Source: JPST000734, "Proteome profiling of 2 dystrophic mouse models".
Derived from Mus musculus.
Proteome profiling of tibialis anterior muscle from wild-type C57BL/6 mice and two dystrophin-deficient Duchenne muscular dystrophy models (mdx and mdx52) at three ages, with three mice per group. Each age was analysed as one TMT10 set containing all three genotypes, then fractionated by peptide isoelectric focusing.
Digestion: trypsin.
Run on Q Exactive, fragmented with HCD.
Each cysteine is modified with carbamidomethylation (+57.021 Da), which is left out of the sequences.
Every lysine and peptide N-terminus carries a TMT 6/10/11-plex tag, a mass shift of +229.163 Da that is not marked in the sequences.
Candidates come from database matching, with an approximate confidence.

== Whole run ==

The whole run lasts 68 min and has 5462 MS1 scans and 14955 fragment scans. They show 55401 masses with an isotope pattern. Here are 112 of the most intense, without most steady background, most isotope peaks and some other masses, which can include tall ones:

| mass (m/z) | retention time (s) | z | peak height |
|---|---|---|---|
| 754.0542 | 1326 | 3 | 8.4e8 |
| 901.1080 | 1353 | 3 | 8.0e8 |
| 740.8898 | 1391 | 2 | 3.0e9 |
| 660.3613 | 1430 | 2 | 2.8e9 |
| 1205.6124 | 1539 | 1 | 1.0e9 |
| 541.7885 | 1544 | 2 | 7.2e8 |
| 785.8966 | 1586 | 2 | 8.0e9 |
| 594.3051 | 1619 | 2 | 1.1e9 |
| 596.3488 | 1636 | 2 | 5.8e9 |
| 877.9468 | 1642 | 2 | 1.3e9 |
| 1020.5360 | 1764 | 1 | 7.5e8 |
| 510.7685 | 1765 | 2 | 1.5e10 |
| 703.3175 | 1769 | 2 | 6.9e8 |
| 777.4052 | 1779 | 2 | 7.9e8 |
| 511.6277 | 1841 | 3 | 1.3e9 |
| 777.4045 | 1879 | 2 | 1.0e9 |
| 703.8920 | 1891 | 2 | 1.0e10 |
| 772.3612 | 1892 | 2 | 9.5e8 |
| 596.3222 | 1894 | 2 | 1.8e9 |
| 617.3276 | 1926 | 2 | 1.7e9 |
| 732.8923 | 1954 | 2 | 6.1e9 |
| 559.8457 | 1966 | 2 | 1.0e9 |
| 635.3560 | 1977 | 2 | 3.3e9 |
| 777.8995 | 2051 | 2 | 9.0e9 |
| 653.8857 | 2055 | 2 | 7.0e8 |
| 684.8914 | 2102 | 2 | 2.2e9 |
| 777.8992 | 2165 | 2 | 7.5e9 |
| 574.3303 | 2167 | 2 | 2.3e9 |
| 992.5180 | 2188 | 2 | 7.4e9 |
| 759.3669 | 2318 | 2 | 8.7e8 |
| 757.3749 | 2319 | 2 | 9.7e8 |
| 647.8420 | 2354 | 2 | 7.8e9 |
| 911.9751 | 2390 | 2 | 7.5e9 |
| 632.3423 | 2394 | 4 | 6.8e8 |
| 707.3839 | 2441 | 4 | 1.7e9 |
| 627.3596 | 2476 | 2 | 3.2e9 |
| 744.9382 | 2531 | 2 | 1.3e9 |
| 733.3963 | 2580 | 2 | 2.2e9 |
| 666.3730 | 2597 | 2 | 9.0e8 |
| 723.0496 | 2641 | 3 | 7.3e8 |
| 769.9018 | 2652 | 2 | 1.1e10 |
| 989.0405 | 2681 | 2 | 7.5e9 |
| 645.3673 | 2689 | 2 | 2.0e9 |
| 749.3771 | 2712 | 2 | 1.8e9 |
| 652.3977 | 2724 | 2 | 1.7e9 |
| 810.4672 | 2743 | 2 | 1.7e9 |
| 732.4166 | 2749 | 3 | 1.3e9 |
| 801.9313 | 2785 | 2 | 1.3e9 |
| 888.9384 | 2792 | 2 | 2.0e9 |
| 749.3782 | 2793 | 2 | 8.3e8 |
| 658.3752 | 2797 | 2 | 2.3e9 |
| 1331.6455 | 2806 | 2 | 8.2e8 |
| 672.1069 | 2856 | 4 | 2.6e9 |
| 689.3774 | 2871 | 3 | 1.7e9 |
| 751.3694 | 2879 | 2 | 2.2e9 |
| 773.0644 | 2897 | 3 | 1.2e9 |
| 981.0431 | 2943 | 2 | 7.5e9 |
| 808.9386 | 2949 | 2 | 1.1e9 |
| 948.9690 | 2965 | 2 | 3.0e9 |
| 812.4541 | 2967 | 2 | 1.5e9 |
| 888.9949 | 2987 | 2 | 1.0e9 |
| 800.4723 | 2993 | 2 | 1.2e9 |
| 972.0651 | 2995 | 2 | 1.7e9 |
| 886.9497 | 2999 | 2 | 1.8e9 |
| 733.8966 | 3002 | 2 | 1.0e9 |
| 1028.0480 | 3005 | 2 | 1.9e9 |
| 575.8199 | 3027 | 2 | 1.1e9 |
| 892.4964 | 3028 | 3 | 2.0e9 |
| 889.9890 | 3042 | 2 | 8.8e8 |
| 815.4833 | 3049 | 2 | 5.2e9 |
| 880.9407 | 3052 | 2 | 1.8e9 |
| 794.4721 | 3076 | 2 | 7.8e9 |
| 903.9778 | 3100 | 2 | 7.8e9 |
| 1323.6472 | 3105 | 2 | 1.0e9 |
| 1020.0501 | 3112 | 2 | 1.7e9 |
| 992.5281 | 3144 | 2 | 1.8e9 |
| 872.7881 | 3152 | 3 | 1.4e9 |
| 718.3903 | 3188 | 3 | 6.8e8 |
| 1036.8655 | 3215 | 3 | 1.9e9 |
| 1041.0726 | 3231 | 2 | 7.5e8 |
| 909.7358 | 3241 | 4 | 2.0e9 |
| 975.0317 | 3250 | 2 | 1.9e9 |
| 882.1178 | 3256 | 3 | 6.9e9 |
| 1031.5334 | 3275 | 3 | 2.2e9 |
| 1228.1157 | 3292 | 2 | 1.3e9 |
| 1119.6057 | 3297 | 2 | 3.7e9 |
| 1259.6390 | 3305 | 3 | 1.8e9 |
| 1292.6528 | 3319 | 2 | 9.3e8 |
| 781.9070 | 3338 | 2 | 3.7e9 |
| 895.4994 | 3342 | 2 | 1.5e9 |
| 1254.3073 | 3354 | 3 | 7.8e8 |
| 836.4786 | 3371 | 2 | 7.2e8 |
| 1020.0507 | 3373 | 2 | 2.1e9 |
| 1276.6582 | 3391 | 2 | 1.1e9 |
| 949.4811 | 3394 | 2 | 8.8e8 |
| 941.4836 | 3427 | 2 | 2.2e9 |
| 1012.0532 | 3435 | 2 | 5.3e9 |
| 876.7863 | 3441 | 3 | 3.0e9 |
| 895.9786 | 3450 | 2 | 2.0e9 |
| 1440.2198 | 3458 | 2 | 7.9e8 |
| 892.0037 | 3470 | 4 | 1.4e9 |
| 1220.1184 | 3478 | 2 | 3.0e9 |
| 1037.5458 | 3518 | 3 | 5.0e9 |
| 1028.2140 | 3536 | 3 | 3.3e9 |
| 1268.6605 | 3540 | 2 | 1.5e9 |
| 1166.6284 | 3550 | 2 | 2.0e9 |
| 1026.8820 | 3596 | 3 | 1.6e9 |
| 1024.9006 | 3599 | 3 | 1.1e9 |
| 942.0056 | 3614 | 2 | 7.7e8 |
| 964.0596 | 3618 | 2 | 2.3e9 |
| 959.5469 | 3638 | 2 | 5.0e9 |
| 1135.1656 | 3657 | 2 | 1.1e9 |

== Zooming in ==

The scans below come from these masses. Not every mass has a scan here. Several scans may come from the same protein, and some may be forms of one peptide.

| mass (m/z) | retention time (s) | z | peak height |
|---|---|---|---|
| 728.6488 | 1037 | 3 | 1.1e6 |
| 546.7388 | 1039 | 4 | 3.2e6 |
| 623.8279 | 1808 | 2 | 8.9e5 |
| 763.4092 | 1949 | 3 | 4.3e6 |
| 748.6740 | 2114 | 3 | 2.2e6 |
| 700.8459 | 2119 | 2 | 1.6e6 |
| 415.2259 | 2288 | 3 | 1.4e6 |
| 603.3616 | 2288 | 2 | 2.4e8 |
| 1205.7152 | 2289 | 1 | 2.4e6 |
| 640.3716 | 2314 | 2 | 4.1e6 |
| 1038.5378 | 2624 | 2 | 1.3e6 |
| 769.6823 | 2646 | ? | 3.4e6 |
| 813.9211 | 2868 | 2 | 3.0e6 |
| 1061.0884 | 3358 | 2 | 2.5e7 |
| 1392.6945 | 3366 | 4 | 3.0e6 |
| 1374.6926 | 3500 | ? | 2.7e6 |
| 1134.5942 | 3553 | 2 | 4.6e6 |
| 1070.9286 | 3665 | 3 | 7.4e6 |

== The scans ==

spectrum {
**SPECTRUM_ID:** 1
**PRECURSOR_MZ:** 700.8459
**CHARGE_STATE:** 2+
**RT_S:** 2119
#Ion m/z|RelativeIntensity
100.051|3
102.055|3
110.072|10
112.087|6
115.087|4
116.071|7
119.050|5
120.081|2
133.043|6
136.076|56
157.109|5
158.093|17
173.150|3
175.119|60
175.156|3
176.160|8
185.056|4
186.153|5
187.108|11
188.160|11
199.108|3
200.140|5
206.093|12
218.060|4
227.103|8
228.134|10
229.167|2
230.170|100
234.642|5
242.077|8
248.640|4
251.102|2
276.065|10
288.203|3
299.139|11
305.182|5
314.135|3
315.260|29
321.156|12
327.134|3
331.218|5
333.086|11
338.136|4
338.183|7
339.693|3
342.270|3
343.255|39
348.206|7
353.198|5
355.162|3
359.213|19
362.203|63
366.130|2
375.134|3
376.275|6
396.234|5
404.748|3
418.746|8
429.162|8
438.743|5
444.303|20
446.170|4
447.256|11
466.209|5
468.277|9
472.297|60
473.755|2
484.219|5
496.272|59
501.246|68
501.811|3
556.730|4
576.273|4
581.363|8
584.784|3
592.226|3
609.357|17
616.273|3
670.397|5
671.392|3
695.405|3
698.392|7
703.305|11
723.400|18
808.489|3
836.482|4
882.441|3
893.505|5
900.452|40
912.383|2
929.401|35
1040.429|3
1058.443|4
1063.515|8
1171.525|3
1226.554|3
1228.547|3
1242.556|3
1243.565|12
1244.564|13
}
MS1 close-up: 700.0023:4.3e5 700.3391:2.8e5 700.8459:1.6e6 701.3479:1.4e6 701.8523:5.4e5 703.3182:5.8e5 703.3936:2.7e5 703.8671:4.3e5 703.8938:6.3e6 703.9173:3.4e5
Proposed peptide: LEPESDYYR
Chance of being right: 0.90
Interpreted peaks: [(175.12, "y_1"), (338.18, "y_2"), (501.25, "y_3"), (616.27, "y_4"), (703.31, "y_5"), (929.40, "y_7"), (1058.44, "y_8"), (343.26, "b_1"), (472.30, "b_2"), (698.39, "b_4"), (900.45, "b_6"), (1063.52, "b_7"), (157.11, "y_1-18"), (158.09, "y_1-17"), (321.16, "y_2-17"), (484.22, "y_3-17"), (1040.43, "y_8-18"), (882.44, "b_6-18"), (315.26, "a_1"), (444.30, "a_2"), (670.40, "a_4"), (199.11, "internal-EP-28"), (227.10, "internal-EP"), (299.14, "internal-YY-28"), (314.14, "internal-PES"), (327.13, "internal-YY"), (366.13, "internal-SDY"), (429.16, "internal-PESD"), (592.23, "internal-PESDY"), (102.06, "Imm-E"), (112.09, "Imm-R-17"), (136.08, "Imm-Y"), (230.17, "tag ion")]

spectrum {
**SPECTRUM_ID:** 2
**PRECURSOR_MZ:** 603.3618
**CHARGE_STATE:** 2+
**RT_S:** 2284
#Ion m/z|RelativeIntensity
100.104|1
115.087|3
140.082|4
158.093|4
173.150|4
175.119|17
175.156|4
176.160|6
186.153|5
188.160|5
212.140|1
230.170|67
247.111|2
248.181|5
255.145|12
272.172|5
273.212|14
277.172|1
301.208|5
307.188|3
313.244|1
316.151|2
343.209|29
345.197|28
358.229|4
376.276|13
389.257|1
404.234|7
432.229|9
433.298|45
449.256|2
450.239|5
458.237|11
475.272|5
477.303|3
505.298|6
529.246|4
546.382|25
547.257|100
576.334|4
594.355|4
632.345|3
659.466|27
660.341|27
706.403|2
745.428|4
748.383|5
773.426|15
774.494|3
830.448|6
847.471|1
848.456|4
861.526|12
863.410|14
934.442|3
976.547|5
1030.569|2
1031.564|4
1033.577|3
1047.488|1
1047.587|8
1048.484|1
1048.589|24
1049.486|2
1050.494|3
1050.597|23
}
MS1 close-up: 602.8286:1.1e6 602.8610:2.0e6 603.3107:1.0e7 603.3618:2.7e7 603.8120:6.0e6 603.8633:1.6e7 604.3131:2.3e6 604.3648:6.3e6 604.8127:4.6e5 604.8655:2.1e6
Proposed peptide: DSDILGK
Chance of being right: 0.99
Interpreted peaks: [(376.28, "y_1"), (433.30, "y_2"), (546.38, "y_3"), (659.47, "y_4"), (774.49, "y_5"), (861.53, "y_6"), (345.20, "b_1"), (432.23, "b_2"), (547.26, "b_3"), (660.34, "b_4"), (773.43, "b_5"), (830.45, "b_6"), (529.25, "b_3-18"), (404.23, "a_2"), (632.35, "a_4"), (745.43, "a_5"), (594.36, "p-18^2"), (316.15, "internal-SDI"), (230.17, "tag ion")]

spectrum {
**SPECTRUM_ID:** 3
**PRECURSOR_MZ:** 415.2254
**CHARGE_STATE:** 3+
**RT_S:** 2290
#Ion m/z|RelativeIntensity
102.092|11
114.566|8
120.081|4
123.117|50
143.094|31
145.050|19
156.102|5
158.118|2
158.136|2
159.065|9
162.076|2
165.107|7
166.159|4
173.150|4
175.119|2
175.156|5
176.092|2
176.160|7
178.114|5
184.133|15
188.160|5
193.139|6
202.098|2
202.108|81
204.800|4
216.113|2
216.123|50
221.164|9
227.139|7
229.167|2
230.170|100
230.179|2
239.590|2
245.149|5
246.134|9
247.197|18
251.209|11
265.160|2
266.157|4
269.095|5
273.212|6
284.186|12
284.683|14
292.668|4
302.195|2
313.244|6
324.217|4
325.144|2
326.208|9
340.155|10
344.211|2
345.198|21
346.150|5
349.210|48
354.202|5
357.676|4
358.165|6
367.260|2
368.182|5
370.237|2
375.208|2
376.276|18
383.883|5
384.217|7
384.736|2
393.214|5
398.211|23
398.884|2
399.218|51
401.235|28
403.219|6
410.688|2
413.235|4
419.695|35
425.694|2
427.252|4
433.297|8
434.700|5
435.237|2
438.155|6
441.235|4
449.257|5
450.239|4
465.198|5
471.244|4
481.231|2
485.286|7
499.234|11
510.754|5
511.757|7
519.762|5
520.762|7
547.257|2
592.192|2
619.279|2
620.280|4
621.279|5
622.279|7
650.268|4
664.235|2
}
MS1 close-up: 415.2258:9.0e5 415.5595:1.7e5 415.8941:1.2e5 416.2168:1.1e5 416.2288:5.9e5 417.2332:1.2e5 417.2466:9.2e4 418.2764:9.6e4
Proposed peptide: no peptide assigned

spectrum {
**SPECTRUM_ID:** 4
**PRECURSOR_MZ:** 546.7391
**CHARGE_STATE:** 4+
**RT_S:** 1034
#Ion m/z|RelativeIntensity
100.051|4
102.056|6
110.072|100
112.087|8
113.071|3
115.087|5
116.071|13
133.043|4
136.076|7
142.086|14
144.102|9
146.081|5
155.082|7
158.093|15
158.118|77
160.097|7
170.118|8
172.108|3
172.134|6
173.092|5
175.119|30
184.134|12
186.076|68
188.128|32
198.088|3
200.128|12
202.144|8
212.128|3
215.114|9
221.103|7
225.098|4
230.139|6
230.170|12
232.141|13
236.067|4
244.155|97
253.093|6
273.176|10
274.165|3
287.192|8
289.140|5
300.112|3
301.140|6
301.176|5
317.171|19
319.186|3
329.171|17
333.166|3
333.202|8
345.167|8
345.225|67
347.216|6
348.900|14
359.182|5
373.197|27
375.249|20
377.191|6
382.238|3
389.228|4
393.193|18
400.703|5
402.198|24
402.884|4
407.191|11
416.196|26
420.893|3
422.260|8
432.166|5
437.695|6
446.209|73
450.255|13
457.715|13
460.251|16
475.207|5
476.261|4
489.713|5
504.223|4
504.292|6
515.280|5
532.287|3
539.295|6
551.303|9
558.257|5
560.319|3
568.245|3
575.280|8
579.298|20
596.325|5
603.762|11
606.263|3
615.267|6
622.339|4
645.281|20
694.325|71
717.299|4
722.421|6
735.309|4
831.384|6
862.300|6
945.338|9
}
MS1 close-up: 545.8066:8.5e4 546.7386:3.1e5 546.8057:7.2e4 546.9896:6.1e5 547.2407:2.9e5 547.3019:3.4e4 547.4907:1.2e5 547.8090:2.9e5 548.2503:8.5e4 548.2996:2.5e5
Proposed peptide: GYEDHM[Oxidation]AEDCRDDIGR
Chance of being right: 0.98
Interpreted peaks: [(175.12, "y_1"), (232.14, "y_2"), (345.23, "y_3"), (460.25, "y_4"), (575.28, "y_5"), (446.21, "y_7^2"), (568.25, "y_9^2"), (603.76, "y_10^2"), (287.19, "b_1"), (450.26, "b_2"), (579.30, "b_3"), (694.33, "b_4"), (831.38, "b_5"), (416.20, "b_5^2"), (489.71, "b_6^2"), (158.09, "y_1-17"), (215.11, "y_2-17"), (558.26, "y_5-17"), (437.70, "y_7-17^2"), (407.19, "b_5-18^2"), (422.26, "a_2"), (551.30, "a_3"), (225.10, "internal-DH-28"), (253.09, "internal-DH"), (432.17, "internal-DCR"), (102.06, "Imm-E"), (110.07, "Imm-H"), (112.09, "Imm-R-17"), (133.04, "Imm-C(cam)"), (136.08, "Imm-Y"), (230.17, "tag ion")]

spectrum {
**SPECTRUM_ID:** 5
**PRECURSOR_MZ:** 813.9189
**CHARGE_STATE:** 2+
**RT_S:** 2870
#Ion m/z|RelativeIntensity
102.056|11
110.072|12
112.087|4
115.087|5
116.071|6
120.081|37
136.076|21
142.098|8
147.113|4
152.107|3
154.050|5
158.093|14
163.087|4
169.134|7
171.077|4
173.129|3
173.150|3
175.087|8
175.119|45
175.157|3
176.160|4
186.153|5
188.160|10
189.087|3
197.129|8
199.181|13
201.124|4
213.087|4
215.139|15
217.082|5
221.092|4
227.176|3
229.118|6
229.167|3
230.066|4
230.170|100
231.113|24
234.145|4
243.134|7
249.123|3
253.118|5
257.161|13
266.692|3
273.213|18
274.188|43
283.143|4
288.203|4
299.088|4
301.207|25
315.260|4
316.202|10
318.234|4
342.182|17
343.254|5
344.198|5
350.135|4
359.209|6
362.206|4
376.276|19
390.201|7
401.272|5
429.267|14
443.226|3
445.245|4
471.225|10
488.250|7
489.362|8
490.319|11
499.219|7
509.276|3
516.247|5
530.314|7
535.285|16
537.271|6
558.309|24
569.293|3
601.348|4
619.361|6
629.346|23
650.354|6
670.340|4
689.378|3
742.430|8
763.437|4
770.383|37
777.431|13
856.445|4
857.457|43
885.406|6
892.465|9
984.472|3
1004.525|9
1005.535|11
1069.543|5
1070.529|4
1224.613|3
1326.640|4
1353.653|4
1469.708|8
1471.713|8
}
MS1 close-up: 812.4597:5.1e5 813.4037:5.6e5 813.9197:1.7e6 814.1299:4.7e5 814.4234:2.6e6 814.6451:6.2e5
Proposed peptide: AQEALDFYGEVR
Chance of being right: 0.99
Interpreted peaks: [(175.12, "y_1"), (274.19, "y_2"), (770.38, "y_6"), (885.41, "y_7"), (1326.64, "y_11"), (301.21, "b_1"), (429.27, "b_2"), (558.31, "b_3"), (629.35, "b_4"), (742.43, "b_5"), (857.46, "b_6"), (1004.53, "b_7"), (1224.61, "b_9"), (1353.65, "b_10"), (158.09, "y_1-17"), (257.16, "y_2-17"), (443.23, "y_4-17"), (273.21, "a_1"), (401.27, "a_2"), (530.31, "a_3"), (601.35, "a_4"), (201.12, "internal-LD-28"), (221.09, "internal-YG"), (229.12, "internal-LD"), (350.14, "internal-YGE"), (102.06, "Imm-E"), (112.09, "Imm-R-17"), (120.08, "Imm-F"), (136.08, "Imm-Y"), (230.17, "tag ion"), (1005.54, "b_7 M+1")]

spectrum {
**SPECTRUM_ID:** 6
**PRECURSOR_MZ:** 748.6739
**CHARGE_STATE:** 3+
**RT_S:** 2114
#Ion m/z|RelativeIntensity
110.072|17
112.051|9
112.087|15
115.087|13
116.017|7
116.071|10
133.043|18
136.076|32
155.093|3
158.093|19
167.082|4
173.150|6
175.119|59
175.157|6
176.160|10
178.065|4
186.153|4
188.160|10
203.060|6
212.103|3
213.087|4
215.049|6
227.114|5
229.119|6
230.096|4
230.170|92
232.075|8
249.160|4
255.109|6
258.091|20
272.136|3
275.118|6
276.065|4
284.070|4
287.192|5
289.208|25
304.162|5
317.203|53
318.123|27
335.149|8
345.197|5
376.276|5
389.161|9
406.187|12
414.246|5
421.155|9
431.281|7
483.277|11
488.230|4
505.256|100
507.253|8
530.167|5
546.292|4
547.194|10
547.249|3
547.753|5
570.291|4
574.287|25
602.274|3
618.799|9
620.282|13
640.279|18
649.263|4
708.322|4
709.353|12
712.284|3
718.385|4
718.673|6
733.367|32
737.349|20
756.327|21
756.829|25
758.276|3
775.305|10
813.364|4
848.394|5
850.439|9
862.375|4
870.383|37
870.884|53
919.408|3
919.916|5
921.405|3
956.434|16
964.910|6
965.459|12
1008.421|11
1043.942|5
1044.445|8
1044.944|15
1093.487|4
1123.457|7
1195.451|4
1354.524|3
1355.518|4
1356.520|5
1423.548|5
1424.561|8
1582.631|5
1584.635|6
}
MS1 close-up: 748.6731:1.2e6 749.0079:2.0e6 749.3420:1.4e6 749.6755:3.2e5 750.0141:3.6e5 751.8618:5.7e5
Proposed peptide: SPCYIDRDCDLDVACR
Chance of being right: 0.99
Interpreted peaks: [(175.12, "y_1"), (335.15, "y_2"), (406.19, "y_3"), (505.26, "y_4"), (620.28, "y_5"), (733.37, "y_6"), (848.39, "y_7"), (1008.42, "y_8"), (1123.46, "y_9"), (640.28, "y_10^2"), (317.20, "b_1"), (574.29, "b_3"), (737.35, "b_4"), (850.44, "b_5"), (965.46, "b_6"), (618.80, "b_8^2"), (756.33, "b_10^2"), (870.38, "b_12^2"), (919.92, "b_13^2"), (158.09, "y_1-17"), (318.12, "y_2-17"), (389.16, "y_3-17"), (488.23, "y_4-17"), (602.27, "y_5-18"), (289.21, "a_1"), (546.29, "a_3"), (709.35, "a_4"), (229.12, "internal-ID"), (230.10, "internal-PC-28"), (232.08, "internal-AC"), (258.09, "internal-PC"), (272.14, "internal-DR"), (276.07, "internal-DC"), (421.16, "internal-PCY"), (547.19, "internal-DRDC"), (649.26, "internal-PCYID"), (112.09, "Imm-R-17"), (133.04, "Imm-C(cam)"), (136.08, "Imm-Y"), (230.17, "tag ion"), (756.83, "b_10^2 M+1"), (870.88, "b_12^2 M+1")]

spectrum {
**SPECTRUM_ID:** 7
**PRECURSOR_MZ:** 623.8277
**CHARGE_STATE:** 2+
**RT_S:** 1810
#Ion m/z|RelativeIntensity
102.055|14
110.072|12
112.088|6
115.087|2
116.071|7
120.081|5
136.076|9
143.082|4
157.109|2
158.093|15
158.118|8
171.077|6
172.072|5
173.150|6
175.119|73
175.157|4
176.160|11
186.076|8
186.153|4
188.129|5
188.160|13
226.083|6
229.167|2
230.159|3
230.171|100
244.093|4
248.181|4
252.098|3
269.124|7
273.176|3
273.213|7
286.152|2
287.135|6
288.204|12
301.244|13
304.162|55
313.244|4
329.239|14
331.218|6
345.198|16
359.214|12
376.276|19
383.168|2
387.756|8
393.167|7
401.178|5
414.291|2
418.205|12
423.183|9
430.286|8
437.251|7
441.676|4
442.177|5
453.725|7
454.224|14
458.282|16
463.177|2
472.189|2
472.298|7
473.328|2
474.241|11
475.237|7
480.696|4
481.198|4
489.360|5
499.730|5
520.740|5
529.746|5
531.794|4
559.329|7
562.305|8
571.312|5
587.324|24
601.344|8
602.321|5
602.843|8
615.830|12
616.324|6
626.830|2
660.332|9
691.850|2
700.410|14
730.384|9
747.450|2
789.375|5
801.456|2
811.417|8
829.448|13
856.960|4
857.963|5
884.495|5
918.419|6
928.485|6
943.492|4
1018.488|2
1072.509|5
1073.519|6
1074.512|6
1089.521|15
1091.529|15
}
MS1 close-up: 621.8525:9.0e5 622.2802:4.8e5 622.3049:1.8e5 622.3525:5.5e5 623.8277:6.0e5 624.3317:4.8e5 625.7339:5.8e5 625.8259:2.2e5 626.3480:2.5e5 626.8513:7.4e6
Proposed peptide: VEELENER
Chance of being right: 0.99
Interpreted peaks: [(175.12, "y_1"), (304.16, "y_2"), (418.21, "y_3"), (660.33, "y_5"), (789.38, "y_6"), (918.42, "y_7"), (329.24, "b_1"), (458.28, "b_2"), (587.32, "b_3"), (700.41, "b_4"), (829.45, "b_5"), (943.49, "b_6"), (157.11, "y_1-18"), (158.09, "y_1-17"), (286.15, "y_2-18"), (287.14, "y_2-17"), (401.18, "y_3-17"), (301.24, "a_1"), (430.29, "a_2"), (559.33, "a_3"), (801.46, "a_5"), (102.06, "Imm-E"), (112.09, "Imm-R-17"), (230.17, "tag ion")]

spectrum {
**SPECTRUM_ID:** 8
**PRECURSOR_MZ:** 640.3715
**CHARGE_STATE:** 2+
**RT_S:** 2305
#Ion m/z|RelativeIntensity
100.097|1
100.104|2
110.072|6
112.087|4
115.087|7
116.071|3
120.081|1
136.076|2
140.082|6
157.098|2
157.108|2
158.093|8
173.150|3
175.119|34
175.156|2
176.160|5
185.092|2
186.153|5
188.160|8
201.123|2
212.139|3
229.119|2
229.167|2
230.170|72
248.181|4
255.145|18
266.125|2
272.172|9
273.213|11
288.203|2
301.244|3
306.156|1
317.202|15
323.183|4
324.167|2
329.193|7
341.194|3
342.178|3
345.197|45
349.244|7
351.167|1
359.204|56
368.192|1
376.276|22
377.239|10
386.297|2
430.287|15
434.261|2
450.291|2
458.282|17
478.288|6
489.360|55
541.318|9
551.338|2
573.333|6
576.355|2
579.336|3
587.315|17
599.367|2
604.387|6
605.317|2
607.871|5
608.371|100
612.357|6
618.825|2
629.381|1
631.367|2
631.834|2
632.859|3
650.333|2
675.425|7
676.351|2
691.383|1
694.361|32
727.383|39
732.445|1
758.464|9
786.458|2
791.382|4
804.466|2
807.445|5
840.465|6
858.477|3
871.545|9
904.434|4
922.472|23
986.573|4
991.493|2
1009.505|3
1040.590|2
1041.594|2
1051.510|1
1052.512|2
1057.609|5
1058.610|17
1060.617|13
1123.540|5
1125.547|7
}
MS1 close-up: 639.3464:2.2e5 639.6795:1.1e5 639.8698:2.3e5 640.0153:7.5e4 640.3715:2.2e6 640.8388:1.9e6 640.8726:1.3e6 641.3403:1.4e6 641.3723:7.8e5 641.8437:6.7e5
Proposed peptide: DLM[Oxidation]ADLK
Chance of being right: 0.99
Interpreted peaks: [(376.28, "y_1"), (489.36, "y_2"), (604.39, "y_3"), (675.43, "y_4"), (345.20, "b_1"), (458.28, "b_2"), (605.32, "b_3"), (676.35, "b_4"), (791.38, "b_5"), (758.46, "y_5-64"), (871.55, "y_6-64"), (541.32, "b_3-64"), (612.36, "b_4-64"), (727.38, "b_5-64"), (840.47, "b_6-64"), (317.20, "a_1"), (430.29, "a_2"), (608.37, "p-64^2"), (631.37, "p-18^2"), (230.17, "tag ion")]

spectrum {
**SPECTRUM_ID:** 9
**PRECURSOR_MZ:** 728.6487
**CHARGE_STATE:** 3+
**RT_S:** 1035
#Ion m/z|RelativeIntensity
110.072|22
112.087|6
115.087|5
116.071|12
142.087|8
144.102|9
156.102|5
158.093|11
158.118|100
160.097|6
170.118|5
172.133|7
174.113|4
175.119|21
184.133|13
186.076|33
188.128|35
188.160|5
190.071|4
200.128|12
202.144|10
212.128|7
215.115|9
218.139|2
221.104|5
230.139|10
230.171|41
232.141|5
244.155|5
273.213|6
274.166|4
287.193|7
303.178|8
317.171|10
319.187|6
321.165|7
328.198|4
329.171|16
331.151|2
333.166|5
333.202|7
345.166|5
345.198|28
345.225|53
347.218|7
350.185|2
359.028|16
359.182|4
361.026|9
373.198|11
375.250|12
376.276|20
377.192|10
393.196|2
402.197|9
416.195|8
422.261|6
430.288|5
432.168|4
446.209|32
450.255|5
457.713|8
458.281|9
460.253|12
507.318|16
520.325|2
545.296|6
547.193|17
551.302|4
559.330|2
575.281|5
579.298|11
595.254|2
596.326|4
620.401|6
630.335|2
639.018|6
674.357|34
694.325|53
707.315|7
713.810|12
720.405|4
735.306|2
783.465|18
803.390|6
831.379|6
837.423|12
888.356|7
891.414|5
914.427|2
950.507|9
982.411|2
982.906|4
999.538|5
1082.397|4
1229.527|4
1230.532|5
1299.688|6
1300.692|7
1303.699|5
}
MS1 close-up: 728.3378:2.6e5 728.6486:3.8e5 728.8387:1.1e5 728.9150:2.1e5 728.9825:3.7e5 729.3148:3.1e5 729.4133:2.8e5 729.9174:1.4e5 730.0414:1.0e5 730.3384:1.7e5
Same neutral mass as scan 4, in a different charge state and at about the same time. Recurring here: scan 4's b_5, b_5^2, y_1, y_2, y_3, y_4, y_5 and y_7^2.
Proposed peptide: GYEDHM[Oxidation]AEDCRDDIGR
Chance of being right: 0.99
Interpreted peaks: [(175.12, "y_1"), (232.14, "y_2"), (345.23, "y_3"), (460.25, "y_4"), (575.28, "y_5"), (891.41, "y_7"), (446.21, "y_7^2"), (287.19, "b_1"), (450.26, "b_2"), (579.30, "b_3"), (694.33, "b_4"), (831.38, "b_5"), (416.20, "b_5^2"), (158.09, "y_1-17"), (215.12, "y_2-17"), (328.20, "y_3-17"), (595.25, "y_10-17^2"), (914.43, "b_6-64"), (1229.53, "b_9-64"), (422.26, "a_2"), (551.30, "a_3"), (803.39, "a_5"), (707.32, "p-64^3"), (432.17, "internal-DCR"), (547.19, "internal-DCRD"), (110.07, "Imm-H"), (112.09, "Imm-R-17"), (230.17, "tag ion"), (1230.53, "b_9-64 M+1")]

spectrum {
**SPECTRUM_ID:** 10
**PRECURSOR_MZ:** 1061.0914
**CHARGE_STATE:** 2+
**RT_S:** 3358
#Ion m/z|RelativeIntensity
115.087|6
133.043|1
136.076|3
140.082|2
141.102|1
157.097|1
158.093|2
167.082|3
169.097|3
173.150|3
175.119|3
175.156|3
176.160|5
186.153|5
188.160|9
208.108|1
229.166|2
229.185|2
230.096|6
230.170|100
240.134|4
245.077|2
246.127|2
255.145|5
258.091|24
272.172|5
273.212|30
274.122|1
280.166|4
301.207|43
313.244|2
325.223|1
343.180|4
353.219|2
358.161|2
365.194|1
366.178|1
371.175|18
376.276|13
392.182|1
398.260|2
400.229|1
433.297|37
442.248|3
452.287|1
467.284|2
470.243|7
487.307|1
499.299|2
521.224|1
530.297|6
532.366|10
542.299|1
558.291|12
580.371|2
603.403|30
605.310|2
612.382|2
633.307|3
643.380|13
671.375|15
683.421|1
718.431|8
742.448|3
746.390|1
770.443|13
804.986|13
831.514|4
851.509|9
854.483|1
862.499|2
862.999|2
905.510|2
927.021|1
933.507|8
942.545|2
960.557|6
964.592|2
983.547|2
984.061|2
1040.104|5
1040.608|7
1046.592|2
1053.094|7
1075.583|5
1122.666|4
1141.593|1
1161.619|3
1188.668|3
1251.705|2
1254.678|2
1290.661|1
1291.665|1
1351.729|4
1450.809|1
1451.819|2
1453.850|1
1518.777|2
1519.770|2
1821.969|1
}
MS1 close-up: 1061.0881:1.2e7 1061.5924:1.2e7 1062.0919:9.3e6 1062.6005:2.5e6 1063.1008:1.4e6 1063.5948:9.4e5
Proposed peptide: APCIVYIDEIDAVGK
Chance of being right: 0.99
Interpreted peaks: [(376.28, "y_1"), (433.30, "y_2"), (532.37, "y_3"), (603.40, "y_4"), (718.43, "y_5"), (831.51, "y_6"), (960.56, "y_7"), (1075.58, "y_8"), (1188.67, "y_9"), (1351.73, "y_10"), (1450.81, "y_11"), (301.21, "b_1"), (398.26, "b_2"), (558.29, "b_3"), (671.38, "b_4"), (770.44, "b_5"), (933.51, "b_6"), (1046.59, "b_7"), (1161.62, "b_8"), (1290.66, "b_9"), (1518.78, "b_11"), (942.55, "y_7-18"), (273.21, "a_1"), (530.30, "a_3"), (643.38, "a_4"), (742.45, "a_5"), (905.51, "a_6"), (157.10, "internal-VG"), (230.10, "internal-PC-28"), (245.08, "internal-DE"), (246.13, "internal-CI-28"), (258.09, "internal-PC"), (274.12, "internal-CI"), (358.16, "internal-IDE"), (371.18, "internal-PCI"), (392.18, "internal-YID"), (470.24, "internal-PCIV"), (521.22, "internal-YIDE"), (633.31, "internal-PCIVY"), (746.39, "internal-PCIVYI"), (133.04, "Imm-C(cam)"), (136.08, "Imm-Y"), (230.17, "tag ion"), (1291.67, "b_9 M+1"), (1519.77, "b_11 M+1")]

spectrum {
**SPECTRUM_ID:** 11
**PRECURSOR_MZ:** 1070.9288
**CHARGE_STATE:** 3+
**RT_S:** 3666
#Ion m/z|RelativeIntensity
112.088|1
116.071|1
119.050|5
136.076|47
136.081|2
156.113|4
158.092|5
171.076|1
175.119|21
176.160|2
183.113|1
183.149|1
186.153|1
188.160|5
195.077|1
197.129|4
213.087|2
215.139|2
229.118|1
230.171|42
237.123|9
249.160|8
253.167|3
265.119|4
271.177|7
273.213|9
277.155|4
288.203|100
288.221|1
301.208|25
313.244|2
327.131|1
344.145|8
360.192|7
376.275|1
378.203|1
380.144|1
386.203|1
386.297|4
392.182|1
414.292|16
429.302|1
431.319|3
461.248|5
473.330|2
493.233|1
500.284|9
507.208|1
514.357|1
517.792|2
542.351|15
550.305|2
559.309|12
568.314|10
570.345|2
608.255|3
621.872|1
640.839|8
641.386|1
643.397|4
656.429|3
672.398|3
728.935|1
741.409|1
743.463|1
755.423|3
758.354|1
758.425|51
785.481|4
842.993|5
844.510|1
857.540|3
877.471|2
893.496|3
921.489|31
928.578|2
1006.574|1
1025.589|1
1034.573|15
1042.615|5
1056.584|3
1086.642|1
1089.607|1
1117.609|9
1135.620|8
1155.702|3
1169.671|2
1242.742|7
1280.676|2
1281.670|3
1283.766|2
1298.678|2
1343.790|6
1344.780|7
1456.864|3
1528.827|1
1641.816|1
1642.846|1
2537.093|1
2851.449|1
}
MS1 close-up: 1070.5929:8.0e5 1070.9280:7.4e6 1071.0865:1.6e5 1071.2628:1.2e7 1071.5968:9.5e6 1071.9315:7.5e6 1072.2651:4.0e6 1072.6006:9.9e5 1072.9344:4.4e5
Proposed peptide: ALQTDYITYIDDLLTSINAKPDLR
Chance of being right: 0.99
Interpreted peaks: [(175.12, "y_1"), (288.20, "y_2"), (500.28, "y_4"), (857.54, "y_5"), (928.58, "y_6"), (1042.62, "y_7"), (1155.70, "y_8"), (1242.74, "y_9"), (621.87, "y_9^2"), (1343.79, "y_10"), (672.40, "y_10^2"), (1456.86, "y_11"), (728.94, "y_11^2"), (785.48, "y_12^2"), (842.99, "y_13^2"), (301.21, "b_1"), (414.29, "b_2"), (542.35, "b_3"), (643.40, "b_4"), (758.43, "b_5"), (921.49, "b_6"), (1034.57, "b_7"), (1135.62, "b_8"), (1298.68, "b_9"), (1641.82, "b_12"), (158.09, "y_1-17"), (271.18, "y_2-17"), (386.20, "y_3-17"), (1025.59, "y_7-17"), (1117.61, "b_8-18"), (1280.68, "b_9-18"), (273.21, "a_1"), (386.30, "a_2"), (514.36, "a_3"), (893.50, "a_6"), (1006.57, "a_7"), (197.13, "internal-IT-18"), (213.09, "internal-PD"), (215.14, "internal-IT"), (229.12, "internal-ID"), (237.12, "internal-TY-28"), (249.16, "internal-YI-28"), (265.12, "internal-TY"), (277.16, "internal-YI"), (344.15, "internal-IDD"), (360.19, "internal-YIT-18"), (378.20, "internal-YIT"), (380.14, "internal-TDY"), (392.18, "internal-DYI"), (429.30, "internal-AK"), (493.23, "internal-TDYI"), (507.21, "internal-YIDD"), (570.35, "internal-KPD"), (641.39, "internal-AKPD"), (656.43, "internal-INAK"), (112.09, "Imm-R-17"), (136.08, "Imm-Y"), (230.17, "tag ion")]

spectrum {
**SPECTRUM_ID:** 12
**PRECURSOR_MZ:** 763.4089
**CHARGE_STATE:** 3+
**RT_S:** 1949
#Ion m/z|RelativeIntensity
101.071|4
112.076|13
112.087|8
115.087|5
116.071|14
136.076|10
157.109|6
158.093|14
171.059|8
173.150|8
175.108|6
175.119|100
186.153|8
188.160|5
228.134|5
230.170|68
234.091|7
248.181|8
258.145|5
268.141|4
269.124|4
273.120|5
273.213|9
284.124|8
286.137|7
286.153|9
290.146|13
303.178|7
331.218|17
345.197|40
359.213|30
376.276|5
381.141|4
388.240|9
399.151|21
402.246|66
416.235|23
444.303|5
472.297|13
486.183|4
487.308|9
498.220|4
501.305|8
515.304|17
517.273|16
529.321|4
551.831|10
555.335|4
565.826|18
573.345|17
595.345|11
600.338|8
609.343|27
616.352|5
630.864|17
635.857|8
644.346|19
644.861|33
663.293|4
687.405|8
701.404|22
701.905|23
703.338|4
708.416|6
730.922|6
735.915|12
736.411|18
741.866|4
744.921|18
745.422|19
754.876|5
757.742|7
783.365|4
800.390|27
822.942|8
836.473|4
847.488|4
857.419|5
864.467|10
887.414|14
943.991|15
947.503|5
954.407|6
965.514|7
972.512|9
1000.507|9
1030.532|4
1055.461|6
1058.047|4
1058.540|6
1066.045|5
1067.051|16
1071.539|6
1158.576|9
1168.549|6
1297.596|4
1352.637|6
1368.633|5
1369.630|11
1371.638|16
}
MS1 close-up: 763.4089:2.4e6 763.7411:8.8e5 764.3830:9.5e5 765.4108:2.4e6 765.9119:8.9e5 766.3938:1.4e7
Proposed peptide: DAVEKESALSPGEDVQR
Chance of being right: 0.99
Interpreted peaks: [(175.12, "y_1"), (303.18, "y_2"), (402.25, "y_3"), (517.27, "y_4"), (703.34, "y_6"), (800.39, "y_7"), (887.41, "y_8"), (1000.51, "y_9"), (1071.54, "y_10"), (1158.58, "y_11"), (822.94, "y_13^2"), (972.51, "y_16^2"), (345.20, "b_1"), (416.24, "b_2"), (515.30, "b_3"), (644.35, "b_4"), (501.31, "b_5^2"), (565.83, "b_6^2"), (609.34, "b_7^2"), (644.86, "b_8^2"), (701.40, "b_9^2"), (744.92, "b_10^2"), (943.99, "b_14^2"), (157.11, "y_1-18"), (158.09, "y_1-17"), (286.15, "y_2-17"), (783.37, "y_7-17"), (600.34, "b_7-18^2"), (635.86, "b_8-18^2"), (735.92, "b_10-18^2"), (736.41, "b_10-17^2"), (388.24, "a_2"), (487.31, "a_3"), (616.35, "a_4"), (228.13, "internal-VQ"), (284.12, "internal-PGE"), (399.15, "internal-PGED"), (498.22, "internal-PGEDV"), (101.07, "Imm-Q"), (112.09, "Imm-R-17"), (230.17, "tag ion"), (701.91, "b_9^2 M+1"), (745.42, "b_10^2 M+1")]

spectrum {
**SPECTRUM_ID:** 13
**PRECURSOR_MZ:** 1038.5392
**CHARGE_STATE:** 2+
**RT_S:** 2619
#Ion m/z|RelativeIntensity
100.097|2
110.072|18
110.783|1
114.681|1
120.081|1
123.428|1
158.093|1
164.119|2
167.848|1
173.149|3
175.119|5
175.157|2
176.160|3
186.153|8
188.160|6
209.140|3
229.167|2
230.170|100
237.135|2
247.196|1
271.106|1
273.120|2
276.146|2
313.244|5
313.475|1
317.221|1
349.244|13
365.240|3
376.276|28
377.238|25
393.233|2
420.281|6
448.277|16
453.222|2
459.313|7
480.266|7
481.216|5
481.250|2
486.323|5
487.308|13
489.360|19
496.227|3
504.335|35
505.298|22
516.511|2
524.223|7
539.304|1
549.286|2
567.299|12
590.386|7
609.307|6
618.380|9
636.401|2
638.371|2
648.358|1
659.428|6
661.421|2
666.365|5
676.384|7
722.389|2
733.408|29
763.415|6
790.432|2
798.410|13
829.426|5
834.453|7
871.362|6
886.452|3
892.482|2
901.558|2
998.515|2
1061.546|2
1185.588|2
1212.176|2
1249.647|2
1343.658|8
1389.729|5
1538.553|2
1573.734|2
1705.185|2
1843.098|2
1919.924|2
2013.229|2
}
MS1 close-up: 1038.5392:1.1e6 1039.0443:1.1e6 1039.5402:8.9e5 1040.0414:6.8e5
Proposed peptide: FAGIDGTSTYASGDQK
Chance of being right: 0.99
Interpreted peaks: [(376.28, "y_1"), (504.34, "y_2"), (676.38, "y_4"), (763.42, "y_5"), (834.45, "y_6"), (1185.59, "y_9"), (1343.66, "y_11"), (377.24, "b_1"), (448.28, "b_2"), (505.30, "b_3"), (618.38, "b_4"), (733.41, "b_5"), (790.43, "b_6"), (486.32, "y_2-18"), (487.31, "y_2-17"), (1061.55, "b_9-18"), (349.24, "a_1"), (420.28, "a_2"), (590.39, "a_4"), (120.08, "Imm-F"), (230.17, "tag ion")]

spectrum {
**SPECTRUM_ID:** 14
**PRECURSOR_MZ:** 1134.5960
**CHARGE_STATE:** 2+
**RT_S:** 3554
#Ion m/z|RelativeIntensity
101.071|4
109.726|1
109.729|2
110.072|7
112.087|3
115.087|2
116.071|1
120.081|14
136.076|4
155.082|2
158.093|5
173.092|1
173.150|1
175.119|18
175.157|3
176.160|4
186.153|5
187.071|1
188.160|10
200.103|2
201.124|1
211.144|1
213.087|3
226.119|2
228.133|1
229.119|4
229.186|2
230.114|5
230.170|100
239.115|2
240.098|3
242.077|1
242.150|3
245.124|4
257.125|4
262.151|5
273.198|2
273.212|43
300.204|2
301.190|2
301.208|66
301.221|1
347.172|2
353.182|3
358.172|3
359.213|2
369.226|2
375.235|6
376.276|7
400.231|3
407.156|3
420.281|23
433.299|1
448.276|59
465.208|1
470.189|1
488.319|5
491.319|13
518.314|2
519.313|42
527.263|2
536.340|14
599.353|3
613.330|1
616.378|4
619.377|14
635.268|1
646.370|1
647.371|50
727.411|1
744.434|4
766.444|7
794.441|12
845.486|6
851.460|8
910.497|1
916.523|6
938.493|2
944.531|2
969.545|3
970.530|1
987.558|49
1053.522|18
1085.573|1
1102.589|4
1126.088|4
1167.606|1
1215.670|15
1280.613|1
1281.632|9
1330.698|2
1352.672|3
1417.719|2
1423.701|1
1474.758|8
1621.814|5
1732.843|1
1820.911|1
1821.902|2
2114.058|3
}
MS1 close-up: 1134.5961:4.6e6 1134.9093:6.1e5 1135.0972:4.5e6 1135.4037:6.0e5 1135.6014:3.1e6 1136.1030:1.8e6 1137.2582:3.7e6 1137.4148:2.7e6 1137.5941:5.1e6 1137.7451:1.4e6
Proposed peptide: not identified

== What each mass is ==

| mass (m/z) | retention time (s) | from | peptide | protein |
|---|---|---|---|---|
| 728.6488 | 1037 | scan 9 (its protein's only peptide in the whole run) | GYEDHM[Oxidation]AEDCRDDIGR | Elavl1 (rests on one peptide) |
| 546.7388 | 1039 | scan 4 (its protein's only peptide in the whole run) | GYEDHM[Oxidation]AEDCRDDIGR | Elavl1 (rests on one peptide) |
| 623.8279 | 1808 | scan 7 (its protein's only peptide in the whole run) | VEELENER | Ppfibp2 (rests on one peptide) |
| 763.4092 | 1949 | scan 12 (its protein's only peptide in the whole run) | DAVEKESALSPGEDVQR | Pcolce (rests on one peptide) |
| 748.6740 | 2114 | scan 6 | SPCYIDRDCDLDVACR | Aldh3a2 |
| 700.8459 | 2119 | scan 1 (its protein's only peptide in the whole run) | LEPESDYYR | Angptl1 (rests on one peptide) |
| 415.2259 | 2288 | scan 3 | unknown | - |
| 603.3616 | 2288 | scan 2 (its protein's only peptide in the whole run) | DSDILGK | Hspe1 (rests on one peptide) |
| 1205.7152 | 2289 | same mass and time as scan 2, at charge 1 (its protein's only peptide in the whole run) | DSDILGK | Hspe1 (rests on one peptide) |
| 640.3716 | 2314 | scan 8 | DLM[Oxidation]ADLK | Anxa6 |
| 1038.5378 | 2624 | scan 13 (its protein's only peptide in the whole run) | FAGIDGTSTYASGDQK | Tgfb2 (rests on one peptide) |
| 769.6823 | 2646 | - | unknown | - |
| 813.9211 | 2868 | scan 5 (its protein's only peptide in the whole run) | AQEALDFYGEVR | Pten (rests on one peptide) |
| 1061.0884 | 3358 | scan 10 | APCIVYIDEIDAVGK | Spg7 |
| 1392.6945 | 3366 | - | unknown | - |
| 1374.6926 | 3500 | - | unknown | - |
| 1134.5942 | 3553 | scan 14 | unknown | - |
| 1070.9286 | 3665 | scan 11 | ALQTDYITYIDDLLTSINAKPDLR | Fmo1 |